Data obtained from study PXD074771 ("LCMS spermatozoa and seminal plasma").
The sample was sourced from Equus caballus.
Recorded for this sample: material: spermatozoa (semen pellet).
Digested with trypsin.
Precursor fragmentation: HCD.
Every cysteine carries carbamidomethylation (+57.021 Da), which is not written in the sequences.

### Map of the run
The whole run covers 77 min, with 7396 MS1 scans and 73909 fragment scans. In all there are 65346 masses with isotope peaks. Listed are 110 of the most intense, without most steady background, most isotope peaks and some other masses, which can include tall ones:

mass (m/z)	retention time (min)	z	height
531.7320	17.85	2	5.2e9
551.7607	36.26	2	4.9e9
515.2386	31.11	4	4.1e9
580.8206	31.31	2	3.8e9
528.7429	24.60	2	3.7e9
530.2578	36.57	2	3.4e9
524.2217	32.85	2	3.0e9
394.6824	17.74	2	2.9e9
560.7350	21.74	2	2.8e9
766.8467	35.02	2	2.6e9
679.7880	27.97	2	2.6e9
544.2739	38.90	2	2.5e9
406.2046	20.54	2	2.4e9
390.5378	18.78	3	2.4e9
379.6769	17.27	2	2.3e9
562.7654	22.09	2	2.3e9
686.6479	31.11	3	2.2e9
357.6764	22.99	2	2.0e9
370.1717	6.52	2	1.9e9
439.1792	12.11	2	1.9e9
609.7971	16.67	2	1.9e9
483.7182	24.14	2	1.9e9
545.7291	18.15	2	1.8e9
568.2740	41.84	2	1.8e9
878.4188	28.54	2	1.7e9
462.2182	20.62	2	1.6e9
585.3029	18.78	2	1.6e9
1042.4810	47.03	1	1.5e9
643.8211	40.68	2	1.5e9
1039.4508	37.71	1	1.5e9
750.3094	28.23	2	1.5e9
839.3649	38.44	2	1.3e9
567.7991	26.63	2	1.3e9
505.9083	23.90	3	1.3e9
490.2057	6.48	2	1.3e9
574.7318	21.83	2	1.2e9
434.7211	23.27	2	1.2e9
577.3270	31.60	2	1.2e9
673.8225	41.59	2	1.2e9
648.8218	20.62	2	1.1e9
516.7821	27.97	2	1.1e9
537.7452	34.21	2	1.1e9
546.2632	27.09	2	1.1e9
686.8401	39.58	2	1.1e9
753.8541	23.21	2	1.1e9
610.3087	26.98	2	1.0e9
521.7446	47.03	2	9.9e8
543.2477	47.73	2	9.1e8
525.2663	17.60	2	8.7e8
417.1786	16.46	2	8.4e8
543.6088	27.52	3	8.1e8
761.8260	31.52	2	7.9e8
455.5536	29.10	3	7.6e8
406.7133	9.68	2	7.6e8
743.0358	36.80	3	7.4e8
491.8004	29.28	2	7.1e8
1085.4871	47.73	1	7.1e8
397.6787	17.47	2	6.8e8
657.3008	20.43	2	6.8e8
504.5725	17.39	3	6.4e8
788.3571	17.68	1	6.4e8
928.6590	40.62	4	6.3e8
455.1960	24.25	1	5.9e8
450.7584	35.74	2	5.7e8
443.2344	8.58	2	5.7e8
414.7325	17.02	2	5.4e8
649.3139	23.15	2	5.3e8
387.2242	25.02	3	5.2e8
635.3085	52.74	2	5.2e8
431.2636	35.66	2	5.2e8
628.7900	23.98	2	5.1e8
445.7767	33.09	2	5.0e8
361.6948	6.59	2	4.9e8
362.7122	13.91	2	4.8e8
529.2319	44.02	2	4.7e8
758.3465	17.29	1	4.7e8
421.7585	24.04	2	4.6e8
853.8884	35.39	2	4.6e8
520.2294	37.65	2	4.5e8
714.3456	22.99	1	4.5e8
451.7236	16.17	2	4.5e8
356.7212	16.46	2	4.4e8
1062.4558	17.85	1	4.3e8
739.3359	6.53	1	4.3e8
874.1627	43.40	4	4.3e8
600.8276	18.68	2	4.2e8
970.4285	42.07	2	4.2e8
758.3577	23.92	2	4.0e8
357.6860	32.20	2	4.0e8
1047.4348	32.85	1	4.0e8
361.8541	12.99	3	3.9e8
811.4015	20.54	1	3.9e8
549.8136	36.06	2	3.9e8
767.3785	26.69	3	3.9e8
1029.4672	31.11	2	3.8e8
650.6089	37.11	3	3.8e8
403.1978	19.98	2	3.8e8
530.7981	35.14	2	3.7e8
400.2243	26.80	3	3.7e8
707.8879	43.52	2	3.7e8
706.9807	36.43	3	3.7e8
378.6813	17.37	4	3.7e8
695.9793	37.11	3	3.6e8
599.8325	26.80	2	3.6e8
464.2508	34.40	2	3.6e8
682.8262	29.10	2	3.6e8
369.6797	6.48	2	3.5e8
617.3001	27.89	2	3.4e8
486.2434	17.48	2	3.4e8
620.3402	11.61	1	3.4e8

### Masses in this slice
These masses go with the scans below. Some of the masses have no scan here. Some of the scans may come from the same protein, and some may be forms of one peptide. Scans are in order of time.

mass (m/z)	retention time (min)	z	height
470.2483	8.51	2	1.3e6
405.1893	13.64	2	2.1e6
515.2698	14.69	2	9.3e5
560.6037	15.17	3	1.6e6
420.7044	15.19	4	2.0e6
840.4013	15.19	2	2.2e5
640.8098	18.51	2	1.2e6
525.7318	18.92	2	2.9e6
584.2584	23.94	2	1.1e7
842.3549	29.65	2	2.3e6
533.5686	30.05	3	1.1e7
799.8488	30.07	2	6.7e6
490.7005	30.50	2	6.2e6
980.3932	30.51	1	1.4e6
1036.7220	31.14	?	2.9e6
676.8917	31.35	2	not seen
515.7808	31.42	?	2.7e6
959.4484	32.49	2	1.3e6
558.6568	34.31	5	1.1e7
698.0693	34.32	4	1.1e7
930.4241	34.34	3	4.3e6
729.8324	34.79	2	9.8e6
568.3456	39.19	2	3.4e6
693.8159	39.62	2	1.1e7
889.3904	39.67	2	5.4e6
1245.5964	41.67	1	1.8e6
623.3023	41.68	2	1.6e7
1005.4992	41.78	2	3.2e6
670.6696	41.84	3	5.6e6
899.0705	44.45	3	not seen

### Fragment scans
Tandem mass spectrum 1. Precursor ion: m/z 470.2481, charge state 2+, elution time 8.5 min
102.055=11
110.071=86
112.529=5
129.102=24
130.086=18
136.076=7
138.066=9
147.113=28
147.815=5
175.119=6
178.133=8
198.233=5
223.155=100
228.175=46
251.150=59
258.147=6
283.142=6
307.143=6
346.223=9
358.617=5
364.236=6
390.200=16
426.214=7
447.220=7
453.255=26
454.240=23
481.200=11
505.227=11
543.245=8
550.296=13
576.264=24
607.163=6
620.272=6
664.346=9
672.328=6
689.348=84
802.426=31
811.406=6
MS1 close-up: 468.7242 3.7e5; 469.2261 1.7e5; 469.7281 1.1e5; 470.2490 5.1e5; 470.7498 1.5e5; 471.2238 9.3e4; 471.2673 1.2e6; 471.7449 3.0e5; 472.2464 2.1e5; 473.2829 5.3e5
Match: HILADNEK (prob. 50%); alternatively HIIADNEK (prob. 50%)
Mass alone cannot separate the I and L versions.
Protein: Disintegrin and metalloproteinase domain-containing protein 20-like (A0A3Q2HAU9)
Annotation, assuming the first: 223.155 -> a2; 110.071 -> imm(H); 689.348 -> y6; 251.150 -> b2; 802.426 -> y7; 147.113 -> y1; 576.264 -> y5; 129.102 -> y1-H2O; 130.086 -> y1-NH3; 390.200 -> y3; 550.296 -> b5; 102.055 -> imm(E); 505.227 -> y4; 346.223 -> b3-H2O; 664.346 -> b6; 672.328 -> y6-NH3; 258.147 -> y2-H2O; 364.236 -> b3

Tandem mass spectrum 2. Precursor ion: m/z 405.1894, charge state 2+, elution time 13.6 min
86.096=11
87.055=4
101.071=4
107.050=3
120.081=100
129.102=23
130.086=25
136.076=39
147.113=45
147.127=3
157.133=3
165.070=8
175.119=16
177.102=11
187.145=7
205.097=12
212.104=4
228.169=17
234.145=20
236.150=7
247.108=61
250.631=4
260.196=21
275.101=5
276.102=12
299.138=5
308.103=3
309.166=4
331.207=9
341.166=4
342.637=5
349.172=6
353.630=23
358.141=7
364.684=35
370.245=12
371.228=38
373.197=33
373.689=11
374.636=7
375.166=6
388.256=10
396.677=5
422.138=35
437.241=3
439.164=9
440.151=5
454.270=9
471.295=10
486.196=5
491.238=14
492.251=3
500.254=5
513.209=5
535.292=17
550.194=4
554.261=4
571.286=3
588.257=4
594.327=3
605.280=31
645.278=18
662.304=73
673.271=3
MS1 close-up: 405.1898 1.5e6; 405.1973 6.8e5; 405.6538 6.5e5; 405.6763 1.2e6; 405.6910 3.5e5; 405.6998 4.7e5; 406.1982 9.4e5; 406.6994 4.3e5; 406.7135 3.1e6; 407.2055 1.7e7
Match: FGNCGVR (prob. 98%)
Protein: Disintegrin and metalloproteinase domain-containing protein 20-like (A0A3Q2HAU9)
Annotation: 120.081 -> imm(F); 662.304 -> y6; 605.280 -> y5; 645.278 -> y6-NH3; 175.119 -> y1; 491.238 -> y4; 205.097 -> b2; 177.102 -> a2; 331.207 -> y3; 396.677 -> parent-NH3^2; 87.055 -> imm(N); 588.257 -> y5-NH3

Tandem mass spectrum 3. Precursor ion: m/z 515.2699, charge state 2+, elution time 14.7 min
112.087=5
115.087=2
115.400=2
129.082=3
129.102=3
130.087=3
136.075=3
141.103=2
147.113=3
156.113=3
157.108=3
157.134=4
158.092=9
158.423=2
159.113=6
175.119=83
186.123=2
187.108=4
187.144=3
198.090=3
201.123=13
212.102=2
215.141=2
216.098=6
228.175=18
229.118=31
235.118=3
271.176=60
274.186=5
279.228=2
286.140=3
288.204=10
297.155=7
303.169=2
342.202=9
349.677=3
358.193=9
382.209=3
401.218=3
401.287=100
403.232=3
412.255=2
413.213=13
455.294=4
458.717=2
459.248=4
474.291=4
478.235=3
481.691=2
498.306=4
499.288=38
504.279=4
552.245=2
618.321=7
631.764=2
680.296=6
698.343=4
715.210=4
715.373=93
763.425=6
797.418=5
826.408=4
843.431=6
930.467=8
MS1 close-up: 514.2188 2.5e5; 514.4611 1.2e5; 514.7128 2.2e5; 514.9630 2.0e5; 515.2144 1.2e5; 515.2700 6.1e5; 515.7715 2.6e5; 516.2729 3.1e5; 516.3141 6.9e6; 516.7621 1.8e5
Match: VSQPNTEVR (prob. 99%)
Protein: Golgi associated RAB2B interactor family member 3 (GARIN3, A0A9L0SY79)
Annotation: 715.373 -> y6; 175.119 -> y1; 413.213 -> y7-H2O^2; 358.193 -> y6^2; 158.092 -> y1-NH3; 930.467 -> y8; 297.155 -> b3-H2O; 618.321 -> y5; 843.431 -> y7; 159.113 -> a2; 274.186 -> y2; 112.087 -> imm(R-NH3); 187.108 -> b2; 826.408 -> y7-NH3; 504.279 -> y4; 698.343 -> y6-NH3; 403.232 -> y3; 349.677 -> y6-NH3^2; 157.108 -> y1-H2O

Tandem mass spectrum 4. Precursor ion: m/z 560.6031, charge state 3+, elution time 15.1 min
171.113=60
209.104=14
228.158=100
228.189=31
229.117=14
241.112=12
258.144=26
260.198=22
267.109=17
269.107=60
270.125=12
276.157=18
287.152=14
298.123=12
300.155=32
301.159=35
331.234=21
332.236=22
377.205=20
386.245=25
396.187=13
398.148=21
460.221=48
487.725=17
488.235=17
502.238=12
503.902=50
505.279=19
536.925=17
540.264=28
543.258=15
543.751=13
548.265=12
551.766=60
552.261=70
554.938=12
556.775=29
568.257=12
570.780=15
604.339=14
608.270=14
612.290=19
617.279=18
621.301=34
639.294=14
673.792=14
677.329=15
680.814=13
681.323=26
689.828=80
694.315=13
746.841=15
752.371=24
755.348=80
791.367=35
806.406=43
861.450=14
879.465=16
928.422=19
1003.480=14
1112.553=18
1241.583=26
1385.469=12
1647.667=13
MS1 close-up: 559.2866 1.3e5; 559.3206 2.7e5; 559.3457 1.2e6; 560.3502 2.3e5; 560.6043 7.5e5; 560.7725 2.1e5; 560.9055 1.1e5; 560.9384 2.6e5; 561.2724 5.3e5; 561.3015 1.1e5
Match: AVMHEALHNHYTEK (prob. 99%)
Protein: Ig-like domain-containing protein (H9GZT5)
Annotation: 689.828 -> y11^2; 755.348 -> y12^2; 171.113 -> b2; 269.107 -> MH internal; 503.902 -> y12^3; 460.221 -> y11^3; 791.367 -> y6; 621.301 -> y10^2; 556.775 -> y9^2; 540.264 -> y4; 258.144 -> y2-H2O; 681.323 -> y11-NH3^2; 1241.583 -> y10; 752.371 -> b7; 398.148 -> MHE internal; 377.205 -> y3; 928.422 -> y7; 612.290 -> y10-H2O^2; 1112.553 -> y9; 276.157 -> y2; 267.109 -> HE internal; 536.925 -> y13^3; 677.329 -> y5; 570.780 -> b10^2; 746.841 -> y12-NH3^2; 1003.480 -> b9; 639.294 -> b6; 680.814 -> y11-H2O^2; 396.187 -> y6^2; 694.315 -> b12-NH3^2; 502.238 -> b9^2; 554.938 -> parent-NH3^3; 241.112 -> MH-CO internal; 548.265 -> y9-NH3^2; 568.257 -> b5

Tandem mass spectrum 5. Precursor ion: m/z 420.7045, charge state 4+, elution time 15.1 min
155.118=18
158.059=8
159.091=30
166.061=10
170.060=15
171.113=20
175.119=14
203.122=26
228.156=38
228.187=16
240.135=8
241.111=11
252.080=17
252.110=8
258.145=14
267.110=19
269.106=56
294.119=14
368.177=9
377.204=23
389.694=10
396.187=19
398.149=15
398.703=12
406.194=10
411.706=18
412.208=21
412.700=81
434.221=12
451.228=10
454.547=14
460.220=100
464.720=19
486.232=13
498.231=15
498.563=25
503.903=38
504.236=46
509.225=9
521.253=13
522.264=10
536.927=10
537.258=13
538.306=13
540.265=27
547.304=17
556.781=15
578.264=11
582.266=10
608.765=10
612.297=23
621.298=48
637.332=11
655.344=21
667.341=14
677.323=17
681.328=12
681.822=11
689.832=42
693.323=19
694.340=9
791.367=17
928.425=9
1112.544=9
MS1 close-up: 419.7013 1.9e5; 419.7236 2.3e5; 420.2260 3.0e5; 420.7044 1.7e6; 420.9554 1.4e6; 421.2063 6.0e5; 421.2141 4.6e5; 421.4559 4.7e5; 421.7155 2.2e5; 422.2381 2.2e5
The same neutral mass as scan 4, in a different charge state and at about the same time. The peaks in common include that scan's y7, y9, y9^2, y10^2, y11^2, y11^3, y12^3 and y13^3.
Match: AVMHEALHNHYTEK (prob. 99%)
Protein: Ig-like domain-containing protein (H9GZT5)
Annotation: 460.220 -> y11^3; 621.298 -> y10^2; 504.236 -> y12^3 isotope; 689.832 -> y11^2; 503.903 -> y12^3; 540.265 -> y4; 377.204 -> y3; 612.297 -> y10-H2O^2; 171.113 -> b2; 464.720 -> y7^2; 396.187 -> y6^2; 677.323 -> y5; 791.367 -> y6; 398.149 -> MHE internal; 556.781 -> y9^2; 258.145 -> y2-H2O; 521.253 -> y8^2; 537.258 -> y13^3 isotope; 536.927 -> y13^3; 451.228 -> HEAL internal; 368.177 -> VMH internal; 928.425 -> y7; 1112.544 -> y9

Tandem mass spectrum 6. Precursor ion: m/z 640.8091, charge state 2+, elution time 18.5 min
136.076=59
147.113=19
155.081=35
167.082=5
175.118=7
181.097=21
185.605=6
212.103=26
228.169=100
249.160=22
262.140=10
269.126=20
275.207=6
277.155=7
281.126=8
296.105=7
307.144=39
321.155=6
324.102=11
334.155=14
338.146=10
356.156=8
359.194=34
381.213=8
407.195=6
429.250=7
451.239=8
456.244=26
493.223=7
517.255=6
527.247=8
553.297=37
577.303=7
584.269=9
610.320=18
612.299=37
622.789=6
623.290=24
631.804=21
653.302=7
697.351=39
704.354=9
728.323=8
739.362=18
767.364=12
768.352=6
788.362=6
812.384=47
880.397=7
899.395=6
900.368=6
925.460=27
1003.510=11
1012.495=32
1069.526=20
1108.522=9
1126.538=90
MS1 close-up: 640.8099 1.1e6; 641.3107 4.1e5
Match: GPGGSLDSGPPPDK (prob. 99%)
Protein: Disintegrin and metalloproteinase domain-containing protein 20-like (A0A3Q2HAU9)
Annotation: 1126.538 -> y12; 812.384 -> y8; 697.351 -> y7; 553.297 -> y5; 612.299 -> y13^2; 155.081 -> b2; 359.194 -> y3; 1012.495 -> y10; 925.460 -> y9; 212.103 -> b3; 456.244 -> y4; 631.804 -> parent-H2O^2; 269.126 -> b4; 1069.526 -> y11; 147.113 -> y1; 610.320 -> y6; 338.146 -> b5-H2O; 262.140 -> y2; 584.269 -> b7; 1108.522 -> y12-H2O; 356.156 -> b5; 728.323 -> b9; 527.247 -> PGGSLD internal; 407.195 -> PPPD internal

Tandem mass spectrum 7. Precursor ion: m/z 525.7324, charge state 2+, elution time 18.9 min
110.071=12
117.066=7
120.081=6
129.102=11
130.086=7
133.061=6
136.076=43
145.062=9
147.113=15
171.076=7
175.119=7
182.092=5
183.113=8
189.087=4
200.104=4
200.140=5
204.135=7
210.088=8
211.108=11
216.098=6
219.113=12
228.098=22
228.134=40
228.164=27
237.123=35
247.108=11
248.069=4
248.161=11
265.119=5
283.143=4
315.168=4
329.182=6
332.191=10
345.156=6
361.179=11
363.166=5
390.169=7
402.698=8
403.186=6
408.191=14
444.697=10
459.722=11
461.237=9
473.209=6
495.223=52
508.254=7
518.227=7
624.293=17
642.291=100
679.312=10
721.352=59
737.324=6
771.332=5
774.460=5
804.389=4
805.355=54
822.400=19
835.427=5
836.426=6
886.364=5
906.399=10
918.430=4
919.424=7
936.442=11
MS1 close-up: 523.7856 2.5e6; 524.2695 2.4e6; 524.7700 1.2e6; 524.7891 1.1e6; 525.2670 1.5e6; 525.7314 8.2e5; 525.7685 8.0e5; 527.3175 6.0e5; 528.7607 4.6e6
Match: GSTYFSCTK (prob. 99%)
Protein: Epididymal sperm-binding protein 1 (ELSPBP1, A0A9L0SM97)
Annotation: 642.291 -> y5; 805.355 -> y6; 495.223 -> y4; 136.076 -> imm(Y); 237.123 -> TY-CO internal; 228.098 -> b3-H2O; 147.113 -> y1; 408.191 -> y3; 247.108 -> TY-H2O internal; 129.102 -> y1-H2O; 248.161 -> y2; 906.399 -> y7; 444.697 -> y7-H2O^2; 145.062 -> b2; 171.076 -> ST-H2O internal; 117.066 -> a2; 130.086 -> y1-NH3; 403.186 -> y6^2; 120.081 -> imm(F); 265.119 -> TY internal; 189.087 -> ST internal; 248.069 -> SC internal

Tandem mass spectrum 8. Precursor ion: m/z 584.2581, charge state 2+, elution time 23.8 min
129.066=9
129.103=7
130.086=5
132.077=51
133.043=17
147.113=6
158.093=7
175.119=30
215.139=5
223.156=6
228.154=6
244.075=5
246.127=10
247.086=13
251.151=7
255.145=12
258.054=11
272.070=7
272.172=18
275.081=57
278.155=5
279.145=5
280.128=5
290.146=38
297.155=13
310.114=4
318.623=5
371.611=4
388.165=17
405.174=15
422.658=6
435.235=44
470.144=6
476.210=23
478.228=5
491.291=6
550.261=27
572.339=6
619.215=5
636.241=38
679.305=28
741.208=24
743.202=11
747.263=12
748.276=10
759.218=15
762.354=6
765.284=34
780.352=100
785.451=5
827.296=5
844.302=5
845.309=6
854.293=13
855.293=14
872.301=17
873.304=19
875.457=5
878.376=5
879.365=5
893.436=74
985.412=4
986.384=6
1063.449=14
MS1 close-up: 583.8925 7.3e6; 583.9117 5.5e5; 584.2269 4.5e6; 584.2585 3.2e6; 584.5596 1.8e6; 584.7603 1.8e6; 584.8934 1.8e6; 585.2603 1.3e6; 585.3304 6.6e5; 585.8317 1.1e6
Match: NCLTEDYPR (prob. 99%)
Protein: Epididymal sperm-binding protein 1 (ELSPBP1, A0A9L0SM97)
Annotation: 780.352 -> y6; 893.436 -> y7; 275.081 -> b2; 435.235 -> y3; 175.119 -> y1; 679.305 -> y5; 550.261 -> y4; 272.172 -> y2; 133.043 -> imm(C(cam)); 388.165 -> b3; 247.086 -> a2; 255.145 -> y2-NH3; 258.054 -> b2-NH3; 158.093 -> y1-NH3; 215.139 -> LT internal
Probable second peptide in the scan: ECCHGDLLECADDR (3+, m/z 583.89): 290.146 -> y2; 405.174 -> y3; 476.210 -> y4; 636.241 -> y5; 759.218 -> b6; 765.284 -> y6; 872.301 -> b7

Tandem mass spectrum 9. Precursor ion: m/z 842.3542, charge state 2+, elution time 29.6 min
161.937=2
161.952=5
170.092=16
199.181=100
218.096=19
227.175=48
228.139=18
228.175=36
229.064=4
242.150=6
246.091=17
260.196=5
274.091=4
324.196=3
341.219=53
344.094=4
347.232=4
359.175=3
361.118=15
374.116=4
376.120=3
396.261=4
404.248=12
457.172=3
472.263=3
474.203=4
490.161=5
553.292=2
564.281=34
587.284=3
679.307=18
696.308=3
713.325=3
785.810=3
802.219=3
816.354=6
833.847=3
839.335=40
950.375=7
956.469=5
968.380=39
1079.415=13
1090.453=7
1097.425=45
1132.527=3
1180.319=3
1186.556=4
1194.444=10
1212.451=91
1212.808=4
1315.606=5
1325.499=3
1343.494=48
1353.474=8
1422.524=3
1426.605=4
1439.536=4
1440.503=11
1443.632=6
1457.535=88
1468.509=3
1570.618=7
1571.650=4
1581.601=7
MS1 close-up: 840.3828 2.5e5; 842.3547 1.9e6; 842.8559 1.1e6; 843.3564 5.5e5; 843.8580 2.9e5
Match: IINMDEECDCGSLK (prob. 99%)
Protein: Disintegrin and metalloproteinase domain-containing protein 20-like (A0A3Q2HAU9)
Annotation: 199.181 -> a2; 1212.451 -> y10; 1457.535 -> y12; 341.219 -> b3; 1343.494 -> y11; 227.175 -> b2; 1097.425 -> y9; 839.335 -> y7; 968.380 -> y8; 564.281 -> y5; 218.096 -> NM-CO internal; 679.307 -> y6; 246.091 -> NM internal; 361.118 -> NMD internal; 1079.415 -> y9-H2O; 404.248 -> y4; 1440.503 -> y12-NH3; 1194.444 -> y10-H2O; 950.375 -> y8-H2O; 1570.618 -> y13; 260.196 -> y2; 490.161 -> NMDE internal; 1439.536 -> y12-H2O; 347.232 -> y3; 474.203 -> INMD internal; 374.116 -> DEE internal; 587.284 -> b5; 376.120 -> MDE internal; 472.263 -> b4; 359.175 -> INM internal; 324.196 -> b3-NH3; 833.847 -> parent-NH3^2; 785.810 -> y13^2

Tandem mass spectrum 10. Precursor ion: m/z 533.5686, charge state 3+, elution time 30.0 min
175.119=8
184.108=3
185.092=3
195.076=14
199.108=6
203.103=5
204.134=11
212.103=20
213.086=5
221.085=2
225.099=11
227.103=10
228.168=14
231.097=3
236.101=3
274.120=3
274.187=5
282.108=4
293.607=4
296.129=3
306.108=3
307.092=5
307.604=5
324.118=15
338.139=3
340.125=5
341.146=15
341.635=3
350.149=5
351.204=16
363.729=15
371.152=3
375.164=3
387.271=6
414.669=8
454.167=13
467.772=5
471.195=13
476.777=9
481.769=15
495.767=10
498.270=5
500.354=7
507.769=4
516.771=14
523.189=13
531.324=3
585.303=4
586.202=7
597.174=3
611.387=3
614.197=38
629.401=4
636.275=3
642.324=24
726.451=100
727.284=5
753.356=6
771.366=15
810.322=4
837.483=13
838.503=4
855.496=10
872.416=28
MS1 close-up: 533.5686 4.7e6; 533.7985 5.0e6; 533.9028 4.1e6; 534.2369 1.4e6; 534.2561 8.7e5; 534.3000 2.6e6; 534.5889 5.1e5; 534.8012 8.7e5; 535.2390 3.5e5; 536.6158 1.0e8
Match: SHDNCITEGSFFGK (prob. 99%)
Protein: Epididymal sperm-binding protein 1 (ELSPBP1, A0A9L0SM97)
Annotation: 614.197 -> b5; 872.416 -> y8; 642.324 -> y6; 351.204 -> y3; 771.366 -> y7; 454.167 -> b4; 225.099 -> b2; 204.134 -> y2; 414.669 -> b7^2; 586.202 -> a5; 753.356 -> y7-H2O; 307.604 -> b5^2; 498.270 -> y4; 727.284 -> b6; 340.125 -> b3; 810.322 -> b7-H2O; 585.303 -> y5; 597.174 -> b5-NH3
Probable second peptide in the scan: NPEPELLVR (2+, m/z 533.80): 175.119 -> y1; 212.103 -> b2; 274.187 -> y2; 341.146 -> b3; 387.271 -> y3; 500.354 -> y4; 629.401 -> y5; 726.451 -> y6; 855.496 -> y7

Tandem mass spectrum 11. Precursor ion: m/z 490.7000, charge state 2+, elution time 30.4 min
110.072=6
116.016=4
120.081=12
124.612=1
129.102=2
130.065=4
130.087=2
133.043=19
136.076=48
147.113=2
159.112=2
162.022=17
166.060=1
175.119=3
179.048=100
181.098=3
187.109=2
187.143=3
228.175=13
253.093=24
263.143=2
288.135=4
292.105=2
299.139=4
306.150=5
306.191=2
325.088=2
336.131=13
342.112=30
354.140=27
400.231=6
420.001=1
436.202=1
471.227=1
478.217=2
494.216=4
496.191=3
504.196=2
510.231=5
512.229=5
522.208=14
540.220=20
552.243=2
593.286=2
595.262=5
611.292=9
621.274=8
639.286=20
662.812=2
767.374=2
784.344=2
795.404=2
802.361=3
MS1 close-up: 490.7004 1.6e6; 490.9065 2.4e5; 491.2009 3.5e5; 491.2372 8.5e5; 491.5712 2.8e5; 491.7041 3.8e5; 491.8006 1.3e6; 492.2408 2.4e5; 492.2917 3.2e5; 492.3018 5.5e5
Match: DHTWVYC (prob. 99%)
Protein: Epididymal sperm-binding protein 1 (ELSPBP1, A0A9L0SM97)
Annotation: 179.048 -> y1; 136.076 -> imm(Y); 342.112 -> y2; 354.140 -> b3; 253.093 -> b2; 639.286 -> b5; 540.220 -> b4; 133.043 -> imm(C(cam)); 522.208 -> b4-H2O; 336.131 -> b3-H2O; 611.292 -> a5; 621.274 -> b5-H2O; 110.072 -> imm(H); 512.229 -> a4; 288.135 -> TW internal; 784.344 -> b6-H2O

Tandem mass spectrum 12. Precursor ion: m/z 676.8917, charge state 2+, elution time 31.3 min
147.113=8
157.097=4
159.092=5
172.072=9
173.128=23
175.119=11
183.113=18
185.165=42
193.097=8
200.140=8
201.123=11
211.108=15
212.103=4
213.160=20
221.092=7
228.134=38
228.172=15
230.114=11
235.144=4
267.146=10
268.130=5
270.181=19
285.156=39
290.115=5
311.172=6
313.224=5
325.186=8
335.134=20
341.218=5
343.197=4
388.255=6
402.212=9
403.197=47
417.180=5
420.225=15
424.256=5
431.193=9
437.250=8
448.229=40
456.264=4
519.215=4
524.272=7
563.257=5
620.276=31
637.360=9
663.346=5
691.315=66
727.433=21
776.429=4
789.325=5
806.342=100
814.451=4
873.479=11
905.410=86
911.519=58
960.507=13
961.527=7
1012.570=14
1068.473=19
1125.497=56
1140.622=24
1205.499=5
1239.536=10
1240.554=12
Match: VLGATPSPELIQK (prob. 99%)
Protein: Aminopeptidase (NPEPPS, A0A5F5PJE0)
Annotation: 911.519 -> y8; 185.165 -> a2; 1140.622 -> y11; 727.433 -> y6; 213.160 -> b2; 270.181 -> b3; 1012.570 -> y9; 230.114 -> GAT internal; 147.113 -> y1; 524.272 -> PSPEL internal; 388.255 -> y3; 313.224 -> a4; 341.218 -> b4; 424.256 -> b5-H2O; 343.197 -> LGAT internal; 212.103 -> GAT-H2O internal; 456.264 -> y8^2

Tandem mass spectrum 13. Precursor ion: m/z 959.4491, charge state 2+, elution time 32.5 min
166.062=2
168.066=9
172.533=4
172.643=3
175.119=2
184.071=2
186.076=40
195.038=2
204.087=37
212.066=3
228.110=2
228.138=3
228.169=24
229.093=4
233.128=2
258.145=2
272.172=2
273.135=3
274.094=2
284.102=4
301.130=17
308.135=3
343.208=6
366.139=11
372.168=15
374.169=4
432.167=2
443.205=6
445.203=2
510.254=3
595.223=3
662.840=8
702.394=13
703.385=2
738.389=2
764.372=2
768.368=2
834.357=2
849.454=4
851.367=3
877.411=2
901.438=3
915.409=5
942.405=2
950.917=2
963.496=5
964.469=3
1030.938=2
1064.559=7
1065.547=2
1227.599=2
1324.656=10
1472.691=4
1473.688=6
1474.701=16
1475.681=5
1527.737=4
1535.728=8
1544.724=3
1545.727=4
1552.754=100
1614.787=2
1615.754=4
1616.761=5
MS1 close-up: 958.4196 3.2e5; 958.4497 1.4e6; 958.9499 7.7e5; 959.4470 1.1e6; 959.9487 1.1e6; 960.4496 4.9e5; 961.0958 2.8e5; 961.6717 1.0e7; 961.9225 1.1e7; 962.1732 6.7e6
Match: NNPYT[+365.1322]NFPYVAPR (prob. 90%)
Protein: Disintegrin and metalloproteinase domain-containing protein 20-like (A0A3Q2HAU9)
Annotation: 1552.754 -> Y0; 186.076 -> oxonium HexNAc-H2O; 204.087 -> oxonium HexNAc; 702.394 -> y6; 366.139 -> oxonium HexHexNAc; 1324.656 -> y11; 168.066 -> oxonium HexNAc-2H2O; 662.840 -> y11^2; 1064.559 -> y9; 343.208 -> y3; 963.496 -> y8; 229.093 -> b2; 849.454 -> y7; 308.135 -> b3-H2O; 851.367 -> b7; 212.066 -> b2-NH3; 175.119 -> y1; 272.172 -> y2; 1227.599 -> y10; 834.357 -> b7-NH3

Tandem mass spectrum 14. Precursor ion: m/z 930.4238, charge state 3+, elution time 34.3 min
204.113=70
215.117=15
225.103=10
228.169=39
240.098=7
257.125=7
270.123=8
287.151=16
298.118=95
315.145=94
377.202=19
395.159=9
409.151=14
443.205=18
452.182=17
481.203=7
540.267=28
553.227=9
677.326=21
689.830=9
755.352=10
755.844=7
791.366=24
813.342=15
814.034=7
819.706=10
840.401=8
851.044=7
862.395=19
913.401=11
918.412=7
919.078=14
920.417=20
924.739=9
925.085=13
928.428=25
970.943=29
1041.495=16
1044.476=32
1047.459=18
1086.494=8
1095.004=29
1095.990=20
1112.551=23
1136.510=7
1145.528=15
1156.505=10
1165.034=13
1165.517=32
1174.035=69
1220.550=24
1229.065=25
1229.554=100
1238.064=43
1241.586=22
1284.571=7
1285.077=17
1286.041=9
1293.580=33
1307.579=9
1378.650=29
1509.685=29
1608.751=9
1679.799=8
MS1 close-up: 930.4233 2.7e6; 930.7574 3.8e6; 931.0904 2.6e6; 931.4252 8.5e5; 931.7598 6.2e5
Compared with scan 5, the neutral mass is about 1109.46 Da heavier. Recurring here: scan 5's y3, y4, y5, y6, y7, y9 and y11^2.
Match: WQQGTTFTCAVMHEALHNHYTEK (prob. 99%)
Protein: Ig-like domain-containing protein (H9GZT5)
Annotation: 1229.554 -> y21-NH3^2; 298.118 -> b2-NH3; 315.145 -> b2; 1174.035 -> y20^2; 1238.064 -> y21^2; 1293.580 -> y22-NH3^2; 1165.517 -> y20-NH3^2; 1044.476 -> y17^2; 1509.685 -> y12; 1095.004 -> y18^2; 970.943 -> y16^2; 1378.650 -> y11; 540.267 -> y4; 928.428 -> y7; 1229.065 -> y21-H2O^2; 791.366 -> y6; 1112.551 -> y9; 1241.586 -> y10; 677.326 -> y5; 920.417 -> y15^2; 377.202 -> y3; 443.205 -> b3; 287.151 -> a2; 1145.528 -> y19^2; 1165.034 -> y20-H2O^2; 755.352 -> y12^2; 1608.751 -> y13; 689.830 -> y11^2; 1086.494 -> y18-NH3^2; 1679.799 -> y14; 840.401 -> y14^2; 1136.510 -> y19-H2O^2; 257.125 -> QQ internal

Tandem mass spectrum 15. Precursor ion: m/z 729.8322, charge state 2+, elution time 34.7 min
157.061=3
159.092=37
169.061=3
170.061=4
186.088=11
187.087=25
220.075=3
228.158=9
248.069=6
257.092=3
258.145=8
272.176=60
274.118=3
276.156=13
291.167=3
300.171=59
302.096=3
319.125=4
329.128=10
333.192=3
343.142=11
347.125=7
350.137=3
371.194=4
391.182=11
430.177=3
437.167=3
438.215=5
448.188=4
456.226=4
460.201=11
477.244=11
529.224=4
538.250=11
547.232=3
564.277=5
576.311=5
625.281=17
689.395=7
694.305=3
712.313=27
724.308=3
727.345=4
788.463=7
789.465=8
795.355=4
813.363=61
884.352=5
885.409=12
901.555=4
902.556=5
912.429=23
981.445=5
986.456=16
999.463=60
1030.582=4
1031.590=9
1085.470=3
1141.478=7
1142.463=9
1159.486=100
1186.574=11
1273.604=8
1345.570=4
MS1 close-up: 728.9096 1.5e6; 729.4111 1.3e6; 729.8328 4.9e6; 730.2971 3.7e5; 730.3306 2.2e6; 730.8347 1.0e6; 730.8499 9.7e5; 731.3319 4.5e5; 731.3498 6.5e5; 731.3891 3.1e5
Match: LWCSVTSSFDEK (prob. 99%)
Protein: Epididymal sperm-binding protein 1 (ELSPBP1, A0A9L0SM97)
Annotation: 1159.486 -> y10; 813.363 -> y7; 999.463 -> y9; 272.176 -> a2; 300.171 -> b2; 159.092 -> imm(W); 712.313 -> y6; 912.429 -> y8; 625.281 -> y5; 276.156 -> y2; 391.182 -> y3; 460.201 -> b3; 538.250 -> y4; 1142.463 -> y10-NH3; 258.145 -> y2-H2O; 1141.478 -> y10-H2O; 248.069 -> CS internal; 981.445 -> y9-H2O; 529.224 -> b4-H2O; 448.188 -> CSVT internal; 1345.570 -> y11; 795.355 -> y7-H2O; 220.075 -> CS-CO internal; 437.167 -> SSFD internal; 350.137 -> SFD internal; 547.232 -> b4; 694.305 -> y6-H2O
Probable second peptide in the scan: GQIQEIVLVGGSTR (2+, m/z 728.91): 186.088 -> b2; 477.244 -> y5; 576.311 -> y6; 689.395 -> y7; 788.463 -> y8; 1030.582 -> y10

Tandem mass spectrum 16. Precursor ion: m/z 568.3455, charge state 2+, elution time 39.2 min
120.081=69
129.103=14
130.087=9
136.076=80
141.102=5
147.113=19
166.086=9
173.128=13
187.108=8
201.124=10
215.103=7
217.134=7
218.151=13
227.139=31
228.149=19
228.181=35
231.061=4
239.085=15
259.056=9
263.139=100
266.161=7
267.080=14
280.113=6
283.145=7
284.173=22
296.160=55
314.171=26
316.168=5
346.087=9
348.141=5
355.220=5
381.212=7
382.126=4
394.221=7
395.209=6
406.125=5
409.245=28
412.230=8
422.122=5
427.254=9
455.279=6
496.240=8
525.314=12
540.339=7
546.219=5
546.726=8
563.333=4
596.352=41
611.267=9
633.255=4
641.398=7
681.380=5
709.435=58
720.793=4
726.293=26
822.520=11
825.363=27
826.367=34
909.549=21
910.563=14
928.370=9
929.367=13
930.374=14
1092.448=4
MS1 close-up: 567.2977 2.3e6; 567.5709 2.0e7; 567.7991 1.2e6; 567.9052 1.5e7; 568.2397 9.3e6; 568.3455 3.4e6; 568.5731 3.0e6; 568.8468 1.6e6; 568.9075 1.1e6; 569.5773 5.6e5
Match: [+27.9949]-VVSILAIQHK (prob. 85%)
Protein: Ig-like domain-containing protein (H9GZT5)
Annotation: 709.435 -> y6; 296.160 -> b3-H2O; 596.352 -> y5; 227.139 -> b2; 409.245 -> b4-H2O; 314.171 -> b3; 284.173 -> y2; 909.549 -> y8; 147.113 -> y1; 129.103 -> y1-H2O; 525.314 -> y4; 822.520 -> y7; 130.087 -> y1-NH3; 427.254 -> b4; 412.230 -> y3; 394.221 -> y3-H2O; 266.161 -> y2-H2O; 540.339 -> b5; 455.279 -> y8^2; 355.220 -> y6^2

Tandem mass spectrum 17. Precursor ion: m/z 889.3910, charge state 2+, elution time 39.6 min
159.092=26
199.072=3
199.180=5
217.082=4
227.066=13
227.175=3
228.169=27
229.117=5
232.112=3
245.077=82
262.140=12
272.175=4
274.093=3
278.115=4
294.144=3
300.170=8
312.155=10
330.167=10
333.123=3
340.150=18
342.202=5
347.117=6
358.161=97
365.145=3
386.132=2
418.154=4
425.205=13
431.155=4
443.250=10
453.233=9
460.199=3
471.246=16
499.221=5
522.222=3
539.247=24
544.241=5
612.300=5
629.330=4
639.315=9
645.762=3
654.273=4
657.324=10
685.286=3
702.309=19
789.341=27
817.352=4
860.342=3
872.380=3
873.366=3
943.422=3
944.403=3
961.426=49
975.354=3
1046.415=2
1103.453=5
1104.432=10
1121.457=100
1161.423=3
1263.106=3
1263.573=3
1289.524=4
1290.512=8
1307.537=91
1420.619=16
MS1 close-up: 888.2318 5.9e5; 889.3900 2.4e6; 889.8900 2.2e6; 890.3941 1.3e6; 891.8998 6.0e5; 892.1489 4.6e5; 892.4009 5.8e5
Match: EDLLWCATSYNYDK (prob. 99%)
Protein: Epididymal sperm-binding protein 1 (ELSPBP1, A0A9L0SM97)
Annotation: 1121.457 -> y9; 358.161 -> b3; 1307.537 -> y10; 245.077 -> b2; 961.426 -> y8; 789.341 -> y6; 159.092 -> imm(W); 539.247 -> y4; 702.309 -> y5; 340.150 -> b3-H2O; 471.246 -> b4; 1420.619 -> y11; 227.066 -> b2-H2O; 425.205 -> y3; 262.140 -> y2; 657.324 -> b5; 1104.432 -> y9-NH3; 443.250 -> a4; 330.167 -> a3; 453.233 -> b4-H2O; 639.315 -> b5-H2O; 300.170 -> LW internal; 1290.512 -> y10-NH3; 347.117 -> WC internal; 342.202 -> DLL internal; 229.117 -> DL internal; 199.180 -> LL-CO internal; 1103.453 -> y9-H2O; 629.330 -> a5; 272.175 -> LW-CO internal; 1289.524 -> y10-H2O; 278.115 -> YN internal; 654.273 -> y10^2; 817.352 -> b6; 217.082 -> a2; 418.154 -> WCA internal; 522.222 -> y4-NH3; 943.422 -> y8-H2O; 873.366 -> y7-NH3; 944.403 -> y8-NH3; 460.199 -> LWC internal; 333.123 -> CAT internal; 645.762 -> y10-NH3^2; 227.175 -> LL internal; 685.286 -> y5-NH3; 872.380 -> y7-H2O; 365.145 -> SYN internal

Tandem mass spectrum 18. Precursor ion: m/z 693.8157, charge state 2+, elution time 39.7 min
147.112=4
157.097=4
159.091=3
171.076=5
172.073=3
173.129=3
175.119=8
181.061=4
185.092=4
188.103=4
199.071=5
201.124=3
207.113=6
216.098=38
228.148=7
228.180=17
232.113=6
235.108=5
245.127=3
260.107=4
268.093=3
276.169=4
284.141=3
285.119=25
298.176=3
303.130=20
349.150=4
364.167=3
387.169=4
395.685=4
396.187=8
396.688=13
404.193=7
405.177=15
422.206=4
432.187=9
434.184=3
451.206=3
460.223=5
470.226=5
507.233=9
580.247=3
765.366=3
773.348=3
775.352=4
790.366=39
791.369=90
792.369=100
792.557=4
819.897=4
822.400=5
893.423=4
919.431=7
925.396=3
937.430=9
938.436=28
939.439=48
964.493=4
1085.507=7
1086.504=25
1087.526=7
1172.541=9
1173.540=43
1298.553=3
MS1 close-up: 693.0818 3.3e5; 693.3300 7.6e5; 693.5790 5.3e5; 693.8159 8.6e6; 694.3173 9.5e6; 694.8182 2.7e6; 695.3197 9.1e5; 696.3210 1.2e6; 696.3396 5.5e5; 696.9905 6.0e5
Match: TNSFFPWCATR (prob. 99%)
Protein: Epididymal sperm-binding protein 1 (ELSPBP1, A0A9L0SM97)
Annotation: 790.366 -> y6; 216.098 -> b2; 285.119 -> b3-H2O; 303.130 -> b3; 937.430 -> y7; 507.233 -> y4; 432.187 -> b4-H2O; 175.119 -> y1; 919.431 -> y7-H2O; 199.071 -> b2-NH3; 349.150 -> NSF internal; 188.103 -> a2; 395.685 -> y6^2; 387.169 -> y6-NH3^2; 276.169 -> y2; 773.348 -> y6-NH3; 159.091 -> imm(W); 580.247 -> b5-NH3

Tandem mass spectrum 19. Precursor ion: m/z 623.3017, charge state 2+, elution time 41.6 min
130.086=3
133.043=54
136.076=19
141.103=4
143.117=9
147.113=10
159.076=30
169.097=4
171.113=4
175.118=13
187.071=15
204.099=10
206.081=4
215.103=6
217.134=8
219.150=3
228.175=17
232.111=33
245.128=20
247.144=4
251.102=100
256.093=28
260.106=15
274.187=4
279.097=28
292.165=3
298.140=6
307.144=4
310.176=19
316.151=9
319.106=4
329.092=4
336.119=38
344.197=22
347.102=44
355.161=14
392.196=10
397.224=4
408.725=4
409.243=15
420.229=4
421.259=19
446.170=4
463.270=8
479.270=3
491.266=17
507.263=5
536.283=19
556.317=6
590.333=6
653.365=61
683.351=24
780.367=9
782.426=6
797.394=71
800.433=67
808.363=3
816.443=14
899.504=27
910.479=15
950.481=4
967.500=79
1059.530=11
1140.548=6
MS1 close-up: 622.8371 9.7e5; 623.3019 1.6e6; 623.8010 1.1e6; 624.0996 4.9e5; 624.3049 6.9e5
Match: DACVFPFVYK (prob. 99%)
Protein: Epididymal sperm-binding protein 1 (ELSPBP1, A0A9L0SM97)
Annotation: 800.433 -> y6; 653.365 -> y5; 133.043 -> imm(C(cam)); 347.102 -> b3; 159.076 -> a2; 899.504 -> y7; 344.197 -> VFP internal; 310.176 -> y2; 136.076 -> imm(Y); 491.266 -> VFPF internal; 187.071 -> b2; 409.243 -> y3; 1059.530 -> y8; 392.196 -> FPF internal; 147.113 -> y1; 556.317 -> y4; 507.263 -> PFVY internal; 446.170 -> b4; 319.106 -> a3; 329.092 -> b3-H2O; 130.086 -> y1-NH3; 292.165 -> y2-H2O

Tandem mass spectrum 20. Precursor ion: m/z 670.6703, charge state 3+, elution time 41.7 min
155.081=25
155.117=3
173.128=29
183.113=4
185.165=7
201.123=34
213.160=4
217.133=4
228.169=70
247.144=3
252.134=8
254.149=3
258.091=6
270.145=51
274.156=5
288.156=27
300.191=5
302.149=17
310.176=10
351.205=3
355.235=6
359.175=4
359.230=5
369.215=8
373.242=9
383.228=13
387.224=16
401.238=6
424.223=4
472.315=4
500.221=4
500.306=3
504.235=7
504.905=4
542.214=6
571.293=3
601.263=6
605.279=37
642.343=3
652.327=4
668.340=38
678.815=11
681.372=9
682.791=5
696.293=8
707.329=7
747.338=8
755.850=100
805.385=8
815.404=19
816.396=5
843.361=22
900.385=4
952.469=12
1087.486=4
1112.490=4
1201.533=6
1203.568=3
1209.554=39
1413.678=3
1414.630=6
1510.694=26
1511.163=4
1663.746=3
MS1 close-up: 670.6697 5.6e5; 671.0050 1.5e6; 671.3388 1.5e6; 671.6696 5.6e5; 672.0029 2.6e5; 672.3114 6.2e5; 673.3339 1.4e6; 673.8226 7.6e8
Match: ISSLVPGFPCHFPFNYK (prob. 99%)
Protein: Epididymal sperm-binding protein 1 (ELSPBP1, A0A9L0SM97)
Annotation: 755.850 -> y12^2; 270.145 -> b3-H2O; 1209.554 -> y9; 668.340 -> y5; 605.279 -> y9^2; 201.123 -> b2; 173.128 -> a2; 288.156 -> b3; 1510.694 -> y12; 155.081 -> PG internal; 815.404 -> y6; 302.149 -> PGF internal; 387.224 -> SSLV internal; 383.228 -> b4-H2O; 952.469 -> y7; 678.815 -> y10^2; 310.176 -> y2; 373.242 -> a4; 696.293 -> PGFPCH internal; 747.338 -> y12-NH3^2; 805.385 -> y13^2; 707.329 -> y11^2; 185.165 -> LV-CO internal; 542.214 -> FPCH internal; 401.238 -> b4; 258.091 -> PC internal; 300.191 -> SLV internal; 183.113 -> b2-H2O; 1112.490 -> y8; 472.315 -> a5; 424.223 -> y3; 213.160 -> LV internal; 571.293 -> y4; 500.306 -> b5; 254.149 -> VPG internal

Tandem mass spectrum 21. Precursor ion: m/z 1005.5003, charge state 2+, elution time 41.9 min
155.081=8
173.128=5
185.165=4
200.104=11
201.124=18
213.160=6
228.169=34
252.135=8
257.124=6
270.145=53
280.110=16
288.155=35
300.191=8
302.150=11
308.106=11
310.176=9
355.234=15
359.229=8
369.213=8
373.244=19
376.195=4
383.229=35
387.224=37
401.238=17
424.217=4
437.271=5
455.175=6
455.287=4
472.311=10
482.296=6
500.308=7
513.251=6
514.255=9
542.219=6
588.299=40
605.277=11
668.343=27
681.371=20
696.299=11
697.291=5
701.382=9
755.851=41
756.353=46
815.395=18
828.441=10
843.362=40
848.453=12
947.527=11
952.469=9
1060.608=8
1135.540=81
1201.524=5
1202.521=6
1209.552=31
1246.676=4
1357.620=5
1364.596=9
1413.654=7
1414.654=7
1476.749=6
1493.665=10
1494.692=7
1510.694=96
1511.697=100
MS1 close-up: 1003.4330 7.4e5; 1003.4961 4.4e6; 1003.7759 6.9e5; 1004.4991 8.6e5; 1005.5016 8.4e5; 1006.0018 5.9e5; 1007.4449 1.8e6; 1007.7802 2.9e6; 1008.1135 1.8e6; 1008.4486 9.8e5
The same neutral mass as scan 20, at another charge and at about the same time. The peaks in common include scan 20's y2, y3, y5, y7, y9, y9^2, y12 and y12^2.
Match: ISSLVPGFPCHFPFNYK (prob. 99%)
Protein: Epididymal sperm-binding protein 1 (ELSPBP1, A0A9L0SM97)
Annotation: 1511.697 -> y12 isotope; 1510.694 -> y12; 270.145 -> b3-H2O; 756.353 -> y12^2 isotope; 755.851 -> y12^2; 387.224 -> SSLV internal; 288.155 -> b3; 383.229 -> b4-H2O; 1209.552 -> y9; 668.343 -> y5; 373.244 -> a4; 201.124 -> b2; 401.238 -> b4; 302.150 -> PGF internal; 605.277 -> y9^2; 1493.665 -> y12-NH3; 472.311 -> a5; 952.469 -> y7; 310.176 -> y2; 300.191 -> SLV internal; 1414.654 -> y11 isotope; 500.308 -> b5; 1413.654 -> y11; 482.296 -> b5-H2O; 542.219 -> FPCH internal; 173.128 -> a2; 424.217 -> y3

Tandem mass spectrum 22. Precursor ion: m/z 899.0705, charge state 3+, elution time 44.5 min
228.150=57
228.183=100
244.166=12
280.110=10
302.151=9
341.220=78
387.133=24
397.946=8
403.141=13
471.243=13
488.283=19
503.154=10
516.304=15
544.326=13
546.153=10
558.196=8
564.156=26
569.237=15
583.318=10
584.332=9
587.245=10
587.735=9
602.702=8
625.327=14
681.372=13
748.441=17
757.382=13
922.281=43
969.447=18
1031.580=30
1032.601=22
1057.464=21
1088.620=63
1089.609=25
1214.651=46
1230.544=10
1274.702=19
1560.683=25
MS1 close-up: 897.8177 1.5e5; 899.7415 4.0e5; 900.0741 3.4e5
Match: ECGGCPTCPECLSVGPSVFIFPPK (prob. 90%)
Protein: Ig-like domain-containing protein (H9GZT5)
Annotation: 341.220 -> y3; 1088.620 -> y10; 922.281 -> b8; 1031.580 -> y9; 564.156 -> b5; 387.133 -> CPE internal; 488.283 -> y4; 1274.702 -> y12; 748.441 -> y6; 516.304 -> y9^2; 244.166 -> y2; 546.153 -> b5-H2O

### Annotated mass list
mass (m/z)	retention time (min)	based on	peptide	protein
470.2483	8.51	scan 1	HILADNEK (I or L uncertain)	Disintegrin and metalloproteinase domain-containing protein 20-like (A0A3Q2HAU9)
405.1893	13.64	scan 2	FGNCGVR	Disintegrin and metalloproteinase domain-containing protein 20-like (A0A3Q2HAU9)
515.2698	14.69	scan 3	VSQPNTEVR	GARIN3
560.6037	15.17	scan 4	AVMHEALHNHYTEK	Ig-like domain-containing protein (H9GZT5)
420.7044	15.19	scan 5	AVMHEALHNHYTEK	Ig-like domain-containing protein (H9GZT5)
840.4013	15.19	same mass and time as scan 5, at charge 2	AVMHEALHNHYTEK	Ig-like domain-containing protein (H9GZT5)
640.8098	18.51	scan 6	GPGGSLDSGPPPDK	Disintegrin and metalloproteinase domain-containing protein 20-like (A0A3Q2HAU9)
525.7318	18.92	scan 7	GSTYFSCTK	ELSPBP1
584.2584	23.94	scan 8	NCLTEDYPR	ELSPBP1
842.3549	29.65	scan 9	IINMDEECDCGSLK	Disintegrin and metalloproteinase domain-containing protein 20-like (A0A3Q2HAU9)
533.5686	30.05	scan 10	SHDNCITEGSFFGK	ELSPBP1
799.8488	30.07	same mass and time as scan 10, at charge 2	SHDNCITEGSFFGK	ELSPBP1
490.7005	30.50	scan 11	DHTWVYC	ELSPBP1
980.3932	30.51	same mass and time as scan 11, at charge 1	DHTWVYC	ELSPBP1
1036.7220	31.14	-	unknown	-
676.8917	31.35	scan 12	VLGATPSPELIQK	NPEPPS
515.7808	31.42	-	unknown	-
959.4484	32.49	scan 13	NNPYT[+365.1322]NFPYVAPR	Disintegrin and metalloproteinase domain-containing protein 20-like (A0A3Q2HAU9)
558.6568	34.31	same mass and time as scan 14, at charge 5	WQQGTTFTCAVMHEALHNHYTEK	Ig-like domain-containing protein (H9GZT5)
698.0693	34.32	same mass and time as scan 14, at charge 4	WQQGTTFTCAVMHEALHNHYTEK	Ig-like domain-containing protein (H9GZT5)
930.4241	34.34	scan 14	WQQGTTFTCAVMHEALHNHYTEK	Ig-like domain-containing protein (H9GZT5)
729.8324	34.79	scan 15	LWCSVTSSFDEK	ELSPBP1
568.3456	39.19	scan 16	[+27.9949]-VVSILAIQHK	Ig-like domain-containing protein (H9GZT5)
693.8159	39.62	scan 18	TNSFFPWCATR	ELSPBP1
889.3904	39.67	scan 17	EDLLWCATSYNYDK	ELSPBP1
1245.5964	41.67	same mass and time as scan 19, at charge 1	DACVFPFVYK	ELSPBP1
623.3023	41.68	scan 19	DACVFPFVYK	ELSPBP1
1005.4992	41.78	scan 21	ISSLVPGFPCHFPFNYK	ELSPBP1
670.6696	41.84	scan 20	ISSLVPGFPCHFPFNYK	ELSPBP1
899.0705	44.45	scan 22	ECGGCPTCPECLSVGPSVFIFPPK	Ig-like domain-containing protein (H9GZT5)

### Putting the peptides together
- Scans 1, 2, 6, 9 and 13: 5 peptides of Disintegrin and metalloproteinase domain-containing protein 20-like (A0A3Q2HAU9). These scans cover residues 399-411, 416-429, 543-549, 589-596 and 673-686 of its 740 residues.
- Scans 4, 5, 14, 16 and 22: 4 peptides of Ig-like domain-containing protein (H9GZT5). These scans cover residues 198-221, 277-286 and 394-416 of its 493 residues.
- Scans 7, 8, 10, 11, 15, 17, 18, 19, 20 and 21: 9 peptides of Epididymal sperm-binding protein 1 (ELSPBP1, A0A9L0SM97). These scans cover residues 27-56, 65-73, 84-109, 173-189 and 203-223 of its 223 residues.